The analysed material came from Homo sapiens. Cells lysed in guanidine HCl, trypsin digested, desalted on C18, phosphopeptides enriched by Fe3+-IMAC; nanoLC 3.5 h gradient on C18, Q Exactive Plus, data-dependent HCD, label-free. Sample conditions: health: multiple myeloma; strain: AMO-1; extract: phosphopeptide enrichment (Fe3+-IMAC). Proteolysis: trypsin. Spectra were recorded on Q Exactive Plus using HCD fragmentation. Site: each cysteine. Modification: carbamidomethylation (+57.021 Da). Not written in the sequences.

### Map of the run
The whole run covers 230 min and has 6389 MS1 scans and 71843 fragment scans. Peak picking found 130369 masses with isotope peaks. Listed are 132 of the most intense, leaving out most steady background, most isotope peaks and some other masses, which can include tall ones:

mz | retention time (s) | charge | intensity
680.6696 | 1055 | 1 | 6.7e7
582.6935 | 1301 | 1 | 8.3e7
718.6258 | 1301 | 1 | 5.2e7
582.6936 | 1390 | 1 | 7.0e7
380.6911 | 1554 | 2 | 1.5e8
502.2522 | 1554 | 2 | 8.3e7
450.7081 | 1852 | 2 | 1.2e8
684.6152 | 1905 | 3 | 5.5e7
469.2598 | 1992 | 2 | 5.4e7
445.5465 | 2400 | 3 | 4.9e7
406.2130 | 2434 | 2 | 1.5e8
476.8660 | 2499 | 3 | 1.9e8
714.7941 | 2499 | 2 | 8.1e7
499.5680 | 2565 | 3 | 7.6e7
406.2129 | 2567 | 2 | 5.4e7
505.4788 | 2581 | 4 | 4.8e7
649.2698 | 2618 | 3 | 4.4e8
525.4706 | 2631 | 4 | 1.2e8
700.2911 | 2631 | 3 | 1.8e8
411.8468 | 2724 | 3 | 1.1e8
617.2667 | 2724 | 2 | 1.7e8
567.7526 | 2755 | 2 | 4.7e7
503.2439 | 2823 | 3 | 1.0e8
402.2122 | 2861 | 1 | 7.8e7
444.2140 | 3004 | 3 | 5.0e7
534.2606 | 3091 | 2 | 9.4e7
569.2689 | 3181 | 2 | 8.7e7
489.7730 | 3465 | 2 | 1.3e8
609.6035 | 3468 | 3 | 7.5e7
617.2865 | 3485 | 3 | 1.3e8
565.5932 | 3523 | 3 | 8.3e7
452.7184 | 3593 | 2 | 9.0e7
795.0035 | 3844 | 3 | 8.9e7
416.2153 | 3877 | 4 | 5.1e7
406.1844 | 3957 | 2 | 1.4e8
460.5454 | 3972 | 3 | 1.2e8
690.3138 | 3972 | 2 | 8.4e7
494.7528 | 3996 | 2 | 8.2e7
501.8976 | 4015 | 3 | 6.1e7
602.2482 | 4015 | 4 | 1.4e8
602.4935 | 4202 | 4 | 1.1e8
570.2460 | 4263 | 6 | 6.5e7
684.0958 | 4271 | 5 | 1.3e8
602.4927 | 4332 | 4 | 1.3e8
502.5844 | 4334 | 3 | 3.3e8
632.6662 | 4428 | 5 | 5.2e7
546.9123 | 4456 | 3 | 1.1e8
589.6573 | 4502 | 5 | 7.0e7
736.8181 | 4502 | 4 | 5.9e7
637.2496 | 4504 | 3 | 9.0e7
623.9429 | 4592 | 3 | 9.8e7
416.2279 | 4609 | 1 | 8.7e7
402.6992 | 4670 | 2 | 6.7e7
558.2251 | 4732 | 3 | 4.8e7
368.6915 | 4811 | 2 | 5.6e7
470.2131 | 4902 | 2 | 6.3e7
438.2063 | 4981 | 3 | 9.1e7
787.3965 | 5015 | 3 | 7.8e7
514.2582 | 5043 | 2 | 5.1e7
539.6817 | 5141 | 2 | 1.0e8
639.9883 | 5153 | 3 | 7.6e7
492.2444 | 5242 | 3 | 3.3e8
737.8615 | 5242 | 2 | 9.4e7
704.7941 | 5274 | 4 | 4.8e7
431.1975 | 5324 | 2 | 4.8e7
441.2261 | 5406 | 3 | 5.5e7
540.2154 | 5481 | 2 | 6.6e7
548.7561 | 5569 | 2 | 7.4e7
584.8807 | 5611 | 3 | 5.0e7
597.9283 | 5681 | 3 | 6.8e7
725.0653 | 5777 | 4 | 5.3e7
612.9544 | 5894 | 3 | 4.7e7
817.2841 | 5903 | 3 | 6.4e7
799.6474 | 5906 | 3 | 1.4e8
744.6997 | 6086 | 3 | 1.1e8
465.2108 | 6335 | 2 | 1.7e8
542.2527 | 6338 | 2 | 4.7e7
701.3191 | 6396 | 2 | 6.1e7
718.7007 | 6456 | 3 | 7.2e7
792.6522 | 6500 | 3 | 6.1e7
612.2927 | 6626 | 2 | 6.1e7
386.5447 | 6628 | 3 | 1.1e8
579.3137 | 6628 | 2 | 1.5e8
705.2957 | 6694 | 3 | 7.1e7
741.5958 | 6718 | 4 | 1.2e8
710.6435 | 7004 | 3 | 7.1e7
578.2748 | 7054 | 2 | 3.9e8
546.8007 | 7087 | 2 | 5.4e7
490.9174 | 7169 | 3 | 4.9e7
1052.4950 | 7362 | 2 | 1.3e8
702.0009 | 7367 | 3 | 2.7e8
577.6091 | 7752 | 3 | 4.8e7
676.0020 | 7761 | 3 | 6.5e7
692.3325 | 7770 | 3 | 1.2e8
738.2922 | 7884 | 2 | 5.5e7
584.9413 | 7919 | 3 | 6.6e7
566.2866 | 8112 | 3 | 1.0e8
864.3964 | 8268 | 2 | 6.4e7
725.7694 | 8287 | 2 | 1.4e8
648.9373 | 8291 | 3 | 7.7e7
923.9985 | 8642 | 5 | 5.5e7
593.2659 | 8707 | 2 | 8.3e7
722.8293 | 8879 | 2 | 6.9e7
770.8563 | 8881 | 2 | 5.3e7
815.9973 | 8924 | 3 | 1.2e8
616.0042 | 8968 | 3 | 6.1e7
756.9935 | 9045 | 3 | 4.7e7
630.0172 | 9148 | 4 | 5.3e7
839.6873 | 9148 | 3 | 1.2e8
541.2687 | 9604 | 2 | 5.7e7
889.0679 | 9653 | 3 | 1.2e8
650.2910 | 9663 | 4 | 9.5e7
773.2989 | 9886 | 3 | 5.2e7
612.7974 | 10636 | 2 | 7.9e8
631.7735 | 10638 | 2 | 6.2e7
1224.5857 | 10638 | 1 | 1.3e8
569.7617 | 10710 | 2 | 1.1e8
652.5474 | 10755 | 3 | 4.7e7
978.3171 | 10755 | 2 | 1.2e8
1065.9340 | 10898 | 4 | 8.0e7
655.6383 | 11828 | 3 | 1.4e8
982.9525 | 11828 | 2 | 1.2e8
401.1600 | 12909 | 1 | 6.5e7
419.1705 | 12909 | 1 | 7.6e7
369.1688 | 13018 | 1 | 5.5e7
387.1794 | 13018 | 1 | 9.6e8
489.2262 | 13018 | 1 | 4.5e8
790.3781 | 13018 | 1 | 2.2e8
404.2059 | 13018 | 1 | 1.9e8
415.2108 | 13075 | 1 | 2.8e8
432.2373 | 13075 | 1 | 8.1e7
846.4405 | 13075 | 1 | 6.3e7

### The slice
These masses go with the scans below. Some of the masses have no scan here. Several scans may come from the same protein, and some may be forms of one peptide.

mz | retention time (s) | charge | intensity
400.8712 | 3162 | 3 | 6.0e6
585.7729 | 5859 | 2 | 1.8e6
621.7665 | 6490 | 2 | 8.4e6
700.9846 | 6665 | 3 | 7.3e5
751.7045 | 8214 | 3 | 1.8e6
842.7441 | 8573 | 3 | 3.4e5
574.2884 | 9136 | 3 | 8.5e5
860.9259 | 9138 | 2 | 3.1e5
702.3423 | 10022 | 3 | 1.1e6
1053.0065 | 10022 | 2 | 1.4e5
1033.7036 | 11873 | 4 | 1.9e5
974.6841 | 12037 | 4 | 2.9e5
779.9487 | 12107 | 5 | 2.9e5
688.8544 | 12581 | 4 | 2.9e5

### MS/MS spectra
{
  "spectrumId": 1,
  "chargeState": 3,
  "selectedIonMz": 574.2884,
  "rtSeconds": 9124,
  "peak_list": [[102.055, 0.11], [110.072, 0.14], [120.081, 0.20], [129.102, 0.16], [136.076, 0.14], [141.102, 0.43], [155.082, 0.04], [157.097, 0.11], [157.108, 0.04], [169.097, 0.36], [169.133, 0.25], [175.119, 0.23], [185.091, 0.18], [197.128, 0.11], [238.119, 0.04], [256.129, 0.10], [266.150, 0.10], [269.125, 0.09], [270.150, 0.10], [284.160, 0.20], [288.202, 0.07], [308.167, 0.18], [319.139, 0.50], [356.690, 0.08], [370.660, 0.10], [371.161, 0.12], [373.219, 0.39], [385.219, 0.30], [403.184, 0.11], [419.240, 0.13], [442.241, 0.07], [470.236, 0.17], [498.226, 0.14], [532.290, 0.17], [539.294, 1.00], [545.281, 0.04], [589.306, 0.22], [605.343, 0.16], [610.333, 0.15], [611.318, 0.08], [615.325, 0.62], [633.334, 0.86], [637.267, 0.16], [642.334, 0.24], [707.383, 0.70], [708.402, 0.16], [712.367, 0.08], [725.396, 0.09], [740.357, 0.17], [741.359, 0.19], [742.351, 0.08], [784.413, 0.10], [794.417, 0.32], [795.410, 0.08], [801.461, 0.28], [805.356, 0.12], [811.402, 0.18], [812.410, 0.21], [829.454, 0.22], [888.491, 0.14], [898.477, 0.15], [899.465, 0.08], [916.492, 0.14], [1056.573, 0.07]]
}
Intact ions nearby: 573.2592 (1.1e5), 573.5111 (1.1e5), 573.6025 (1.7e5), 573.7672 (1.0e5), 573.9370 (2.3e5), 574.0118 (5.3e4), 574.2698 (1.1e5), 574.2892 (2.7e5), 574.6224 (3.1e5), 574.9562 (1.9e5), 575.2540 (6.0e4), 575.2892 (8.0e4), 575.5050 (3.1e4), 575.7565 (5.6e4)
Matches:
1) RIDFTPVSPAPS(ph)PTR, confident, 99%
Protein: PABIR family member 2 (PABIR2, Q7Z309)
Fragment assignments: 120.081 is Imm-F, 141.102 is int(PA-CO), 157.097 is int(SP-CO), 157.108 is y1-H2O+, 169.097 is int(PA), 169.133 is int(PV-CO), 175.119 is y1+, 185.091 is int(SP), 197.128 is int(PV), 238.119 is int(SPA-H2O), 256.129 is int(SPA), 266.150 is int(PAP), 270.150 is y5-H3PO4++, 284.160 is int(PVS), 308.167 is b5-H2O++, 319.139 is y5++, 356.690 is b6-H2O++, 373.219 is y3+, 385.219 is b3+, 403.184 is y7++, 442.241 is y4-H3PO4+, 532.290 is b4+, 539.294 is y5-H3PO4+, 605.343 is a5+, 610.333 is y6-H3PO4+, 615.325 is b5-H2O+, 633.334 is b5+, 637.267 is y5+, 707.383 is y7-H3PO4+, 794.417 is y8-H3PO4+, 801.461 is a7+, 805.356 is y7+, 829.454 is b7+, 888.491 is a8+, 898.477 is b8-H2O+, 899.465 is b8-NH3+, 916.492 is b8+

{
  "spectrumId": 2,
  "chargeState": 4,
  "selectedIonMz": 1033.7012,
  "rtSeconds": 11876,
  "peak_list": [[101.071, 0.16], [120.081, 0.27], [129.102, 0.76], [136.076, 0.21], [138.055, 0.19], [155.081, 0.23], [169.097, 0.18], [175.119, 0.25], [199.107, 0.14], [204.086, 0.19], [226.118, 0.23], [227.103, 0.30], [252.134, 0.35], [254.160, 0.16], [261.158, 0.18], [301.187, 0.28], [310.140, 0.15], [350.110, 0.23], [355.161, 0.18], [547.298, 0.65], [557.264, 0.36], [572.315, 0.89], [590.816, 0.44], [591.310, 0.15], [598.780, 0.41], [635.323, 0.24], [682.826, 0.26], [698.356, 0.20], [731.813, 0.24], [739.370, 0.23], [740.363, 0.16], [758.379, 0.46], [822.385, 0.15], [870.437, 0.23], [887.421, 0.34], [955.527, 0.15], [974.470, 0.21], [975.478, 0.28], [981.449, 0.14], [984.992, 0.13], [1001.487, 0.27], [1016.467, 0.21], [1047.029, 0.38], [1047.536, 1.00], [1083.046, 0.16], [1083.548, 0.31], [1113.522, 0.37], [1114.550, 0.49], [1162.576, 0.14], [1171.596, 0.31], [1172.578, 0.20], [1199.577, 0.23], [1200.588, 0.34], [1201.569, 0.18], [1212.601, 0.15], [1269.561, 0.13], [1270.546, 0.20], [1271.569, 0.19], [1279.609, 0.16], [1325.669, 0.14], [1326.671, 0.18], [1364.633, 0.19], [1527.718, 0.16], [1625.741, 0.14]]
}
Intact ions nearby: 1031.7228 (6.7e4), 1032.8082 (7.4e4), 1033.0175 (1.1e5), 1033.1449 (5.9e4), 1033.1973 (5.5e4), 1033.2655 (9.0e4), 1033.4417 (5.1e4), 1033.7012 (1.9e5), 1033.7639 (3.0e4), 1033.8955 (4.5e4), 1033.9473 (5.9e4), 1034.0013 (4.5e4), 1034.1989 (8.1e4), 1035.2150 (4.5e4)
Matches:
1) RYVEPPEMIGPM(ox)LPEQFS(ph)DEVEPAT(ph)PEEGEPATQR, probable, 85%
Protein: G antigen 10 (GAGE10, A6NGK3)
Fragment assignments: 101.071 is Imm-Q, 120.081 is Imm-F, 136.076 is Imm-Y, 175.119 is y1+, 350.110 is int(PAT(ph)), 355.161 is int(PEQ), 557.264 is y10++, 572.315 is y5+, 598.780 is y11-H3PO4++, 635.323 is b11++, 682.826 is y13-H3PO4++, 731.813 is y13++, 740.363 is y7-H2O+, 758.379 is y7+, 887.421 is y8+, 1016.467 is y9+, 1113.522 is y10+, 1172.578 is b10+, 1364.633 is y13-H3PO4+

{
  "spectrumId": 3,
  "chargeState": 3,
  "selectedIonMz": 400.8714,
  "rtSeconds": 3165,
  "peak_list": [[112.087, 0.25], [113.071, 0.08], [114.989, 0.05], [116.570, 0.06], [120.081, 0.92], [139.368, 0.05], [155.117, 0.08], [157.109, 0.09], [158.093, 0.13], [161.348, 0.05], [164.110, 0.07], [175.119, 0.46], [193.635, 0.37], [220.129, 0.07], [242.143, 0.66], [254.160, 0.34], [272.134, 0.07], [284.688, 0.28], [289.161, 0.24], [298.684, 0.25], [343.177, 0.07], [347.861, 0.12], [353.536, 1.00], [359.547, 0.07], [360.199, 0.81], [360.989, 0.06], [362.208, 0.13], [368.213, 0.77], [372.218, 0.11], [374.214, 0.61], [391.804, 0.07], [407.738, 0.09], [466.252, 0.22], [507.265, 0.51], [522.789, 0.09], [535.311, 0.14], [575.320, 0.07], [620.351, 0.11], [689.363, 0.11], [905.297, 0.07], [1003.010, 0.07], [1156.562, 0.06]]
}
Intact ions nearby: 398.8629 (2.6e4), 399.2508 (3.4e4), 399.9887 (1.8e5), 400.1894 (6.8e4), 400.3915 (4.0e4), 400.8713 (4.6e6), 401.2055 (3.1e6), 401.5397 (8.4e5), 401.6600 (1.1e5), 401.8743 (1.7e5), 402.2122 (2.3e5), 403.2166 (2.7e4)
Matches:
1) RRTS(ph)LFANR, likely, 75%
2) RRT(ph)SLFANR, unlikely, 25%
Protein: Arf-GAP with GTPase, ANK repeat and PH domain-containing protein 2 (AGAP2, Q99490)
Fragment assignments, taking the likeliest candidate: 112.087 is Imm-R-NH3, 120.081 is Imm-F, 157.109 is b2++, 158.093 is y1-NH3+, 175.119 is y1+, 242.143 is b4-H3PO4++, 272.134 is y2-NH3+, 289.161 is y2+, 298.684 is b5-H3PO4++, 343.177 is y3-NH3+, 360.199 is y3+, 368.213 is precursor-H3PO4+++, 372.218 is b6-H3PO4++, 407.738 is b7-H3PO4++, 507.265 is y4+, 620.351 is y5+, 689.363 is y6-H3PO4+

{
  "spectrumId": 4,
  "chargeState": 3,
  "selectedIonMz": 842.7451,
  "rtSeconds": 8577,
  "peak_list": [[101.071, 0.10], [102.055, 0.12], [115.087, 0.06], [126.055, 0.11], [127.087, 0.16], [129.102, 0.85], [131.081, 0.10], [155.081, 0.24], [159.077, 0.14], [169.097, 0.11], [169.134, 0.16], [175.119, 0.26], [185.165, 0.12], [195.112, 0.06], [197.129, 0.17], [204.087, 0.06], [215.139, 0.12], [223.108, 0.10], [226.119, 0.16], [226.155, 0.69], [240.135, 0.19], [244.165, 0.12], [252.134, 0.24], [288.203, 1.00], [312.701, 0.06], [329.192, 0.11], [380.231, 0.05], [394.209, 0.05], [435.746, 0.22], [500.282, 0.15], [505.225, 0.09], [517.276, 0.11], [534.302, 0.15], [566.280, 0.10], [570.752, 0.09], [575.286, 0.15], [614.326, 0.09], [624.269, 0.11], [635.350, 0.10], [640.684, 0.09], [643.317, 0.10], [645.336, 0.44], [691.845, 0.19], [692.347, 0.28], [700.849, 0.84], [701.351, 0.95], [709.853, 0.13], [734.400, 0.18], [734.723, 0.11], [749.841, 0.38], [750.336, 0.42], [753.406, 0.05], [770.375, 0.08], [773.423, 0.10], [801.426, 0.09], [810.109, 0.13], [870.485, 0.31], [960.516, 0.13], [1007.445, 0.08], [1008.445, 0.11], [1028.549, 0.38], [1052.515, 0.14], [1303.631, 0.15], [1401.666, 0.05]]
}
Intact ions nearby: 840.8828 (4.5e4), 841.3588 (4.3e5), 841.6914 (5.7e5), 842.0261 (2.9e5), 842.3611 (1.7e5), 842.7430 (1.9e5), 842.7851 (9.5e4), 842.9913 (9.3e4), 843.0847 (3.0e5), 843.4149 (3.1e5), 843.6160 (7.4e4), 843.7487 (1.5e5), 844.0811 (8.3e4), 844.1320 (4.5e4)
Matches:
1) GTPKPPGPPAQPPGPPNAS(ph)SNPDLR, probable, 95%
Protein: Misshapen-like kinase 1 (MINK1, Q8N4C8)
Fragment assignments: 101.071 is Imm-Q, 131.081 is a2+, 159.077 is b2+, 175.119 is y1+, 252.134 is int(PPG), 288.203 is y2+, 380.231 is int(KPPG), 394.209 is int(PPAQ), 500.282 is y4+, 517.276 is int(PPGPPA), 575.286 is y11-H3PO4++, 614.326 is y5+, 624.269 is y11++, 635.350 is b7+, 700.849 is y14-H3PO4++, 701.351 is y6+, 749.841 is y14++, 750.336 is y14++ isotope, 770.375 is y7-H3PO4+, 1028.549 is b11+, 1052.515 is y10-H3PO4+, 1303.631 is y13-H3PO4+

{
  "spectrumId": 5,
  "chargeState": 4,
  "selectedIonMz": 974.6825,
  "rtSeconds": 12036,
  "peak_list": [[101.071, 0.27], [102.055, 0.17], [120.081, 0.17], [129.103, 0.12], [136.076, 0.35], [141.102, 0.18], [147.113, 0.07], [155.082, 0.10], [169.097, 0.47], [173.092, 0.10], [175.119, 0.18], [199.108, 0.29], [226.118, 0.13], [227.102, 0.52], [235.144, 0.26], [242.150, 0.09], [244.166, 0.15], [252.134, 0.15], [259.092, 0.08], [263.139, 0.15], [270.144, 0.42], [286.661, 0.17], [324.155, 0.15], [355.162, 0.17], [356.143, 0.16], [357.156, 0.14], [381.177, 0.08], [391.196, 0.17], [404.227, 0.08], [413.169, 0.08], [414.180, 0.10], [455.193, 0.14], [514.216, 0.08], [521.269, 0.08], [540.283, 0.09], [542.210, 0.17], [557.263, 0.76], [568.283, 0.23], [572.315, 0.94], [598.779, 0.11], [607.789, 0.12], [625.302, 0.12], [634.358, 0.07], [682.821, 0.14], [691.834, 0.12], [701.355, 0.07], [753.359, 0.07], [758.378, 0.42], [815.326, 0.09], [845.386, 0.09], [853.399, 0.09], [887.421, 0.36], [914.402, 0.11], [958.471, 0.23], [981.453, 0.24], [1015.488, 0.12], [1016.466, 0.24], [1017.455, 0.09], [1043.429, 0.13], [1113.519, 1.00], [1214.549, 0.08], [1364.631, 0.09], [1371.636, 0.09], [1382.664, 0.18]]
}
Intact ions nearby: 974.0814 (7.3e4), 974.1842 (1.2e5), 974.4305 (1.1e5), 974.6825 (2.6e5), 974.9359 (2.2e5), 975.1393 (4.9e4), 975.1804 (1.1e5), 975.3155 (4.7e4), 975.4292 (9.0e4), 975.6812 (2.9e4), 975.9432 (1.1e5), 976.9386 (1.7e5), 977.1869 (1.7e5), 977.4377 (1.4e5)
Matches:
1) YVEPPEMIGPM(ox)LPEQFS(ph)DEVEPATPEEGEPATQR, possible, 45%
2) YVEPPEM(ox)IGPMLPEQFS(ph)DEVEPATPEEGEPATQR, possible, 40%
3) YVEPPEMIGPM(ox)LPEQFSDEVEPAT(ph)PEEGEPATQR, unlikely, 5%
Protein: G antigen 10 (GAGE10, A6NGK3)
Fragment assignments, taking the likeliest candidate: 101.071 is Imm-Q, 102.055 is Imm-E, 120.081 is Imm-F, 136.076 is Imm-Y, 141.102 is int(PA-CO), 155.082 is int(GP), 169.097 is int(PA), 173.092 is int(AT), 175.119 is y1+, 199.108 is int(TP), 227.102 is int(EP), 235.144 is a2+, 252.134 is int(PAT-H2O), 259.092 is int(EE), 263.139 is b2+, 270.144 is int(PAT), 286.661 is y5++, 324.155 is int(EPP), 355.162 is int(PEQ), 356.143 is int(PEE), 404.227 is y3+, 413.169 is int(PEEG), 455.193 is int(PPEM), 542.210 is int(PEEGE), 557.263 is y10++, 568.283 is b5-H2O+, 572.315 is y5+, 598.779 is y11-H2O++, 607.789 is y11++, 625.302 is int(PPEMIG), 682.821 is y13-H2O++, 691.834 is y13++, 701.355 is y6+, 758.378 is y7+, 887.421 is y8+, 1016.466 is b9+, 1113.519 is b10+, 1214.549 is y11+, 1364.631 is y13-H2O+, 1382.664 is y13+

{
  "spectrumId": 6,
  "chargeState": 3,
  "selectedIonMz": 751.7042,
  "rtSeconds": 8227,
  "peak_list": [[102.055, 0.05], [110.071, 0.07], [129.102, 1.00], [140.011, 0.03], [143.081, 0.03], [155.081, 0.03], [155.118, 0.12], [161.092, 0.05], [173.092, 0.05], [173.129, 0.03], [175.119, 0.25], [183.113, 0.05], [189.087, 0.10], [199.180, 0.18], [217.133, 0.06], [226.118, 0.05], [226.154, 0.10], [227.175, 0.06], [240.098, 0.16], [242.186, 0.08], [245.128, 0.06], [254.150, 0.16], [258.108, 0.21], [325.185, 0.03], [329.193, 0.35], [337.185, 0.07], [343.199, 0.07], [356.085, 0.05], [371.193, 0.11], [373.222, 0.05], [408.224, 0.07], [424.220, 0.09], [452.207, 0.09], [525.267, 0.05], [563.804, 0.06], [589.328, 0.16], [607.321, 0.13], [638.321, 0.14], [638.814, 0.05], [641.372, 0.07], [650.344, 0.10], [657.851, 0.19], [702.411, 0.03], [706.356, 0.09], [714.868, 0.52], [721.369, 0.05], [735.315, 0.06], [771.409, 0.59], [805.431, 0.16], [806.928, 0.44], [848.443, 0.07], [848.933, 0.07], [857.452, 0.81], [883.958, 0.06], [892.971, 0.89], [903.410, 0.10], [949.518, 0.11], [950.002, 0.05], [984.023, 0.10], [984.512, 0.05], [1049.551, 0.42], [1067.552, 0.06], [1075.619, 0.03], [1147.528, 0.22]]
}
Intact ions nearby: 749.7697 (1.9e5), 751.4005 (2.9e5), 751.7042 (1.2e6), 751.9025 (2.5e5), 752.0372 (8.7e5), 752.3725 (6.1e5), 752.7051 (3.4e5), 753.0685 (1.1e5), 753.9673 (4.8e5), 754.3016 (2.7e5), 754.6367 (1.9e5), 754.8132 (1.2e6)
Matches:
1) TSS(ph)IATALNTSGAGGSRPAQAVR, confident, 98%
Protein: Misshapen-like kinase 1 (MINK1, Q8N4C8)
Fragment assignments: 155.081 is int(AT-H2O), 161.092 is a2+, 173.092 is int(AT), 175.119 is y1+, 189.087 is b2+, 258.108 is b3-H3PO4+, 356.085 is b3+, 371.193 is b4-H3PO4+, 563.804 is y12++, 607.321 is y13++, 641.372 is y6+, 657.851 is y14++, 706.356 is y15-NH3++, 714.868 is y15++, 771.409 is y16++, 806.928 is y17++, 848.443 is y18-H2O++, 848.933 is y18-NH3++, 857.452 is y18++, 883.958 is y19-H2O++, 892.971 is y19++, 949.518 is y20++, 984.023 is y21-H3PO4++

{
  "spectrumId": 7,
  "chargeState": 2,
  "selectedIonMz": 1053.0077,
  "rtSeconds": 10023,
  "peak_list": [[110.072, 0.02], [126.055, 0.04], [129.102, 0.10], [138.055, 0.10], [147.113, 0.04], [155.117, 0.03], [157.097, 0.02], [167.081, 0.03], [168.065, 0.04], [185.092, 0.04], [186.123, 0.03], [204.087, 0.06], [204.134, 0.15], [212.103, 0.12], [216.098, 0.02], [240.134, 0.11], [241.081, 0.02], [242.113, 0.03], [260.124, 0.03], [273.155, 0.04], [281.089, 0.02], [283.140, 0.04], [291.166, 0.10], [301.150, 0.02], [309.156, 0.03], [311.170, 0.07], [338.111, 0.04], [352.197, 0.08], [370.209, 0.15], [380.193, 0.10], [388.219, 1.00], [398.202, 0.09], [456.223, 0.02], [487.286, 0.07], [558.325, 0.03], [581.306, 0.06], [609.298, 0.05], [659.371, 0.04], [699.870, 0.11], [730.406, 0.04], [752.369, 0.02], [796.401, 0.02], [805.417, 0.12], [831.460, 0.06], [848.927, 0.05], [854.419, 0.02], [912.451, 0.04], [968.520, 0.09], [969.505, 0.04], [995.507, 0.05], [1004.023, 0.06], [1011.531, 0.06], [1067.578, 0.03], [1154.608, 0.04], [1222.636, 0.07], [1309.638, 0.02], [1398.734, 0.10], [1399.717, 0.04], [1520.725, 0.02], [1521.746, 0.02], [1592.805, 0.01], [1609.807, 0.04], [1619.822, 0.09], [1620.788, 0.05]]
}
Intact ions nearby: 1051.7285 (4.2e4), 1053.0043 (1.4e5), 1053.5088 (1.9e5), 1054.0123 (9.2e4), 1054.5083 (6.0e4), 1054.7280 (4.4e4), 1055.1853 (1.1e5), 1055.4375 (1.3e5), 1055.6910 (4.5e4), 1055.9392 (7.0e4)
Matches:
1) S(ph)IGASPNPFSVHTATAVPSGK, confident, 99%
Protein: DNA polymerase alpha catalytic subunit (POLA1, P09884)
Fragment assignments: 110.072 is Imm-H, 129.102 is y1-H2O+, 147.113 is y1+, 157.097 is int(SP-CO), 167.081 is int(SP-H2O), 185.092 is int(SP), 186.123 is y2-H2O+, 204.134 is y2+, 212.103 is int(PN), 216.098 is int(GAS), 240.134 is b3-H3PO4+, 242.113 is int(PSG), 273.155 is y3-H2O+, 281.089 is b2+, 291.166 is y3+, 309.156 is int(PNP), 311.170 is b4-H3PO4+, 338.111 is b3+, 370.209 is y4-H2O+, 388.219 is y4+, 398.202 is b5-H3PO4+, 456.223 is int(PNPF), 487.286 is y5+, 558.325 is y6+, 609.298 is b7-H3PO4+, 659.371 is y7+, 699.870 is y14++, 730.406 is y8+, 805.417 is y16++, 831.460 is y9+, 848.927 is y17++, 968.520 is y10+, 969.505 is y20++, 1004.023 is precursor-H3PO4++, 1067.578 is y11+, 1154.608 is y12+, 1398.734 is y14+, 1592.805 is y16-NH3+, 1619.822 is b17-H3PO4+

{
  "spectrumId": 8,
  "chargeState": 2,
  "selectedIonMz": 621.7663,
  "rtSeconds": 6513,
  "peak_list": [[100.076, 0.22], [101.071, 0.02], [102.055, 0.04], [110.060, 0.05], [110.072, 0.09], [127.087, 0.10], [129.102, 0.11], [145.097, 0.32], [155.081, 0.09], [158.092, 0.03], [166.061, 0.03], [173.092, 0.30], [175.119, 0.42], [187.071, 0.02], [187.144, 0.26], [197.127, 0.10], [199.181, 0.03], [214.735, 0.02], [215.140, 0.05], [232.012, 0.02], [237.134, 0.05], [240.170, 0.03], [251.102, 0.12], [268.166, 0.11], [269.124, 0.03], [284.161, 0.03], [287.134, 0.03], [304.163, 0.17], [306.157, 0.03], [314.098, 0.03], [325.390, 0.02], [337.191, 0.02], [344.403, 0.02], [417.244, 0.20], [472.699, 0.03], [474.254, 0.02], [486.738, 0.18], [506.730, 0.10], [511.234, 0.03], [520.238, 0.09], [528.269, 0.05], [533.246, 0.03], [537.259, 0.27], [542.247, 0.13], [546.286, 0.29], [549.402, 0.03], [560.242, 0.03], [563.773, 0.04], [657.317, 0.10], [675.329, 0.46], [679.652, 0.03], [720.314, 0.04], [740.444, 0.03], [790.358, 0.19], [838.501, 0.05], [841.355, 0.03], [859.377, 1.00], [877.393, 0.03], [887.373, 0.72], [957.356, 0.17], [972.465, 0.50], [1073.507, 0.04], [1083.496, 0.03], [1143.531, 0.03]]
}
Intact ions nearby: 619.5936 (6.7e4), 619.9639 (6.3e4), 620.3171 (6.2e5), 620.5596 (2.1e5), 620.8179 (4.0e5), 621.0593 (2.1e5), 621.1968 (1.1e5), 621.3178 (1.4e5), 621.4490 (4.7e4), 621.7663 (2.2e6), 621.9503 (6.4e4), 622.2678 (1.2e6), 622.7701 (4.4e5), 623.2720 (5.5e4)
Matches:
1) ATIS(ph)DEEIER, confident, 99%
Protein: Charged multivesicular body protein 2b (CHMP2B, Q9UQN3)
Fragment assignments: 102.055 is Imm-E, 145.097 is a2+, 155.081 is b2-H2O+, 158.092 is y1-NH3+, 173.092 is b2+, 175.119 is y1+, 187.144 is int(TI-CO), 197.127 is int(TI-H2O), 215.140 is int(TI), 268.166 is b3-H2O+, 287.134 is y2-NH3+, 304.163 is y2+, 417.244 is y3+, 486.738 is y8-H3PO4++, 537.259 is y9-H3PO4++, 546.286 is y4+, 657.317 is y5-H2O+, 675.329 is y5+, 790.358 is y6+, 859.377 is y7-H3PO4+, 957.356 is y7+, 972.465 is y8-H3PO4+, 1073.507 is y9-H3PO4+

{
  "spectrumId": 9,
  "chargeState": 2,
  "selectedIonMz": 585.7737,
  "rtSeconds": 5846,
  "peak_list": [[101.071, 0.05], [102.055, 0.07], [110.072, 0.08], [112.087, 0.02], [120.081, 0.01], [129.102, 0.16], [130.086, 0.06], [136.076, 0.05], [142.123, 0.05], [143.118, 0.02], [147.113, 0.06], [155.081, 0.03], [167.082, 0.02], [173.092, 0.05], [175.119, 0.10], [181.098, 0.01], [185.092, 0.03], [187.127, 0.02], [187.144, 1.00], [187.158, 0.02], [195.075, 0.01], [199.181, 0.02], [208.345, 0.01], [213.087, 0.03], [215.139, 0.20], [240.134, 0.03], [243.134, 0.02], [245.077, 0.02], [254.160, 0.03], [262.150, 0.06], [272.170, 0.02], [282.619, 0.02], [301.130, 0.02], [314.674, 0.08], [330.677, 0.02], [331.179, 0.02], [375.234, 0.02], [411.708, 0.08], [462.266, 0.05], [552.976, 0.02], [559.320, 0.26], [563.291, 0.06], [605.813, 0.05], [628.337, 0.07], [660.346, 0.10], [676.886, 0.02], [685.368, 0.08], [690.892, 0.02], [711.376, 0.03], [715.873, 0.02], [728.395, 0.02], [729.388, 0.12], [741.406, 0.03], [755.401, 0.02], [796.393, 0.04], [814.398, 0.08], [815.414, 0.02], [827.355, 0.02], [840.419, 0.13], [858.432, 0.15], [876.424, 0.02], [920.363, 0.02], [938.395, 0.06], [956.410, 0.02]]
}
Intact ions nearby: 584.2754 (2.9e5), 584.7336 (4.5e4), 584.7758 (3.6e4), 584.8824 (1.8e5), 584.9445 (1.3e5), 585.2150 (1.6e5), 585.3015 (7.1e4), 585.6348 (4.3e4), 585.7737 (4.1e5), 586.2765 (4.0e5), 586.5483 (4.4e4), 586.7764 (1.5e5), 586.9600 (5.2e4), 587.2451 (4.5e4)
Matches:
1) TIETS(ph)PSLSR, confident, 99%
Protein: Fanconi anemia group I protein (FANCI, Q9NVI1)
Fragment assignments: 102.055 is Imm-E, 112.087 is Imm-R-NH3, 167.082 is int(PS-H2O), 175.119 is y1+, 185.092 is int(PS), 187.144 is a2+, 215.139 is b2+, 243.134 is int(IE), 262.150 is y2+, 314.674 is y6-H3PO4++, 375.234 is y3+, 462.266 is y4+, 559.320 is y5+, 628.337 is y6-H3PO4+, 729.388 is y7-H3PO4+, 827.355 is y7+, 858.432 is y8-H3PO4+, 938.395 is y8-H2O+, 956.410 is y8+

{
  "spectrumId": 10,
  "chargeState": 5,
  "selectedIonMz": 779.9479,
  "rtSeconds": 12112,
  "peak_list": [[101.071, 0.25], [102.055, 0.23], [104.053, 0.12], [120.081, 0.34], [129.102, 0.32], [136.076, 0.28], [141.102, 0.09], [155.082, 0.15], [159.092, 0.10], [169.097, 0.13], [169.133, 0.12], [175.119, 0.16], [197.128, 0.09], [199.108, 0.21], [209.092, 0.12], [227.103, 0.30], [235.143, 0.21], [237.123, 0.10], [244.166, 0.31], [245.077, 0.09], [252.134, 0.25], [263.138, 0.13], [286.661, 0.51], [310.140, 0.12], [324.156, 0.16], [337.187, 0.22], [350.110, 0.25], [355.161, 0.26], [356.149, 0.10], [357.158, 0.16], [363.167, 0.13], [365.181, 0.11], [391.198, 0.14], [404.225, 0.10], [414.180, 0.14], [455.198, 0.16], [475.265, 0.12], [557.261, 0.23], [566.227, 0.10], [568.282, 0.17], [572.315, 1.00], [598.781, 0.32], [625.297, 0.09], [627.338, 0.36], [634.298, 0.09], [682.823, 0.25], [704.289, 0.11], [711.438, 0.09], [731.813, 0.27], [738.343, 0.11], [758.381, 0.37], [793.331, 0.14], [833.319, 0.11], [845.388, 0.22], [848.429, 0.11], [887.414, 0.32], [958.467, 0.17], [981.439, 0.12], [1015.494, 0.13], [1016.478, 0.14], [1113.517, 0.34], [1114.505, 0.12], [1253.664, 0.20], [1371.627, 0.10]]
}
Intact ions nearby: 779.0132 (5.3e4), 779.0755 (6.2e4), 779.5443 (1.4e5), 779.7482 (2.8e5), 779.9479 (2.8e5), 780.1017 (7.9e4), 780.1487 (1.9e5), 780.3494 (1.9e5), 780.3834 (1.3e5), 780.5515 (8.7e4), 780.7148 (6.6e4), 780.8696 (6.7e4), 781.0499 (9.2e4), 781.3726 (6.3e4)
Matches:
1) YVEPPEMIGPM(ox)LPEQFSDEVEPAT(ph)PEEGEPATQR, possible, 45%
2) YVEPPEM(ox)IGPMLPEQFSDEVEPAT(ph)PEEGEPATQR, possible, 45%
Protein: G antigen 10 (GAGE10, A6NGK3)
Fragment assignments, taking the likeliest candidate: 101.071 is Imm-Q, 102.055 is Imm-E, 104.053 is Imm-M, 120.081 is Imm-F, 136.076 is Imm-Y, 141.102 is int(PA-CO), 155.082 is int(GP), 169.097 is int(PA), 175.119 is y1+, 199.108 is int(EP-CO), 209.092 is int(EP-H2O), 227.103 is int(EP), 235.143 is a2+, 245.077 is int(DE), 263.138 is b2+, 286.661 is y5++, 324.156 is int(EPP), 350.110 is int(PAT(ph)), 355.161 is int(PEQ), 363.167 is int(QFS), 404.225 is y3+, 455.198 is int(PPEM), 475.265 is y4+, 557.261 is y10++, 568.282 is b5-H2O+, 572.315 is y5+, 598.781 is y11-H3PO4++, 625.297 is int(PPEMIG), 634.298 is y12-H3PO4++, 682.823 is y13-H3PO4++, 704.289 is int(PEQFSD), 731.813 is y13++, 758.381 is y7+, 887.414 is y8+, 1016.478 is b9+, 1113.517 is b10+

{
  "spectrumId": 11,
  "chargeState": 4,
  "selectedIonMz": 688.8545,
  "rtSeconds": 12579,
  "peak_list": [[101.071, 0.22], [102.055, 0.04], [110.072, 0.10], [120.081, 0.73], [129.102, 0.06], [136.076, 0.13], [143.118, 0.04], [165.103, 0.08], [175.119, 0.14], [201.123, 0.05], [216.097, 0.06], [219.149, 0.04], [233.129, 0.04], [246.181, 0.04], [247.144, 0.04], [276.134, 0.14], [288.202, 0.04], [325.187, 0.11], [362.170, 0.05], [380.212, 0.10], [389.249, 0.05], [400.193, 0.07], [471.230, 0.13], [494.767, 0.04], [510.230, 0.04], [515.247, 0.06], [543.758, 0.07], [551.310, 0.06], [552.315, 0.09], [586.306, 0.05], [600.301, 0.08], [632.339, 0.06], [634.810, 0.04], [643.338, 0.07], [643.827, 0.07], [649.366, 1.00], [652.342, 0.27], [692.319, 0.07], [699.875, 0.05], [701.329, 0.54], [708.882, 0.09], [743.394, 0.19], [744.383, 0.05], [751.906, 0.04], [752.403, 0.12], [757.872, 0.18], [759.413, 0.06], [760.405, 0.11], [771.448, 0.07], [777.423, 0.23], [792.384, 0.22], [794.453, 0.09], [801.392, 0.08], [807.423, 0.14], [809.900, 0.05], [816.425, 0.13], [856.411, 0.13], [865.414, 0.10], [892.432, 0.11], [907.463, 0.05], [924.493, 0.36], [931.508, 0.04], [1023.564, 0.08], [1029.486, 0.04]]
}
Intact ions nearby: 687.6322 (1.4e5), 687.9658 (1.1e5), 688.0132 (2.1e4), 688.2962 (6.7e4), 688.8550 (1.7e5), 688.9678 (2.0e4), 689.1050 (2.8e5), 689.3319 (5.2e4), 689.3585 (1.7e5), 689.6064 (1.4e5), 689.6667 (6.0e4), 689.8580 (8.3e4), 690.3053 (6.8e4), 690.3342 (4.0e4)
Matches:
1) RSSS(ph)APLIHGLSDLSQVFQPYTLR, possible, 40%
2) RSS(ph)SAPLIHGLSDLSQVFQPYTLR, unlikely, 30%
3) RS(ph)SSAPLIHGLSDLSQVFQPYTLR, unlikely, 30%
Protein: PABIR family member 2 (PABIR2, Q7Z309)
Fragment assignments, taking the likeliest candidate: 101.071 is Imm-Q, 110.072 is Imm-H, 120.081 is Imm-F, 136.076 is Imm-Y, 175.119 is y1+, 201.123 is int(LS), 216.097 is int(SQ), 219.149 is int(VF-CO), 247.144 is int(VF), 276.134 is int(FQ), 288.202 is y2+, 325.187 is y5++, 362.170 is int(PYT), 380.212 is y6-H2O++, 389.249 is y3+, 400.193 is b4-H3PO4+, 471.230 is b5-H3PO4+, 494.767 is b10-H3PO4++, 515.247 is b9++, 543.758 is b10++, 551.310 is b11-H3PO4++, 552.315 is y4+, 600.301 is b11++, 632.339 is y5-NH3+, 634.810 is b12-H2O++, 649.366 is y5+, 652.342 is b13-H3PO4++, 692.319 is b13-H2O++, 701.329 is b13++, 708.882 is b14-H3PO4++, 752.403 is y20+++, 757.872 is b14++, 759.413 is y6-H2O+, 760.405 is y6-NH3+, 777.423 is y6+, 792.384 is b15-H2O++, 794.453 is b8-H3PO4+, 801.392 is b15++, 816.425 is b16-H3PO4++, 856.411 is b16-H2O++, 865.414 is b16++, 892.432 is b8+, 907.463 is y7-NH3+, 924.493 is y7+, 931.508 is b9-H3PO4+, 1023.564 is y8+, 1029.486 is b9+

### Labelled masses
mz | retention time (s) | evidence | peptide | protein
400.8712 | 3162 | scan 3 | RRTS(ph)LFANR (site uncertain) | AGAP2
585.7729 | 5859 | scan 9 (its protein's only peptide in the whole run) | TIETS(ph)PSLSR | FANCI (rests on one peptide)
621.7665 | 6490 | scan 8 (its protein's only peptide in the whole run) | ATIS(ph)DEEIER | CHMP2B (rests on one peptide)
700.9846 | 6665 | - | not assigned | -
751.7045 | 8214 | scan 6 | TSS(ph)IATALNTSGAGGSRPAQAVR | MINK1
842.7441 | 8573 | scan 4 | GTPKPPGPPAQPPGPPNAS(ph)SNPDLR | MINK1
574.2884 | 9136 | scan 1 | RIDFTPVSPAPS(ph)PTR | PABIR2
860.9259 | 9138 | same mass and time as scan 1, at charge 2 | RIDFTPVSPAPS(ph)PTR | PABIR2
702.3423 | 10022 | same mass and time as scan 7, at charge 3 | S(ph)IGASPNPFSVHTATAVPSGK | POLA1
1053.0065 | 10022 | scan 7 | S(ph)IGASPNPFSVHTATAVPSGK | POLA1
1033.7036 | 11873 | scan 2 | RYVEPPEMIGPM(ox)LPEQFS(ph)DEVEPAT(ph)PEEGEPATQR | GAGE10
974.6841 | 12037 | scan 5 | YVEPPEMIGPM(ox)LPEQFS(ph)DEVEPATPEEGEPATQR (site uncertain) | GAGE10
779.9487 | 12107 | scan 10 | YVEPPEMIGPM(ox)LPEQFSDEVEPAT(ph)PEEGEPATQR (site uncertain) | GAGE10
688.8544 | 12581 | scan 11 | RSSS(ph)APLIHGLSDLSQVFQPYTLR (site uncertain) | PABIR2

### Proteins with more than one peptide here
- Scans 1 and 11: 2 peptides of PABIR family member 2 (PABIR2, Q7Z309). These scans cover residues 22-45 and 108-122 of its 247 residues.
- Scans 2, 5 and 10: 2 peptides of G antigen 10 (GAGE10, A6NGK3). These scans cover residues 15-49 of its 116 residues.
- Scans 4 and 6: 2 peptides of Misshapen-like kinase 1 (MINK1, Q8N4C8). These scans cover residues 672-694 and 714-738 of its 1332 residues.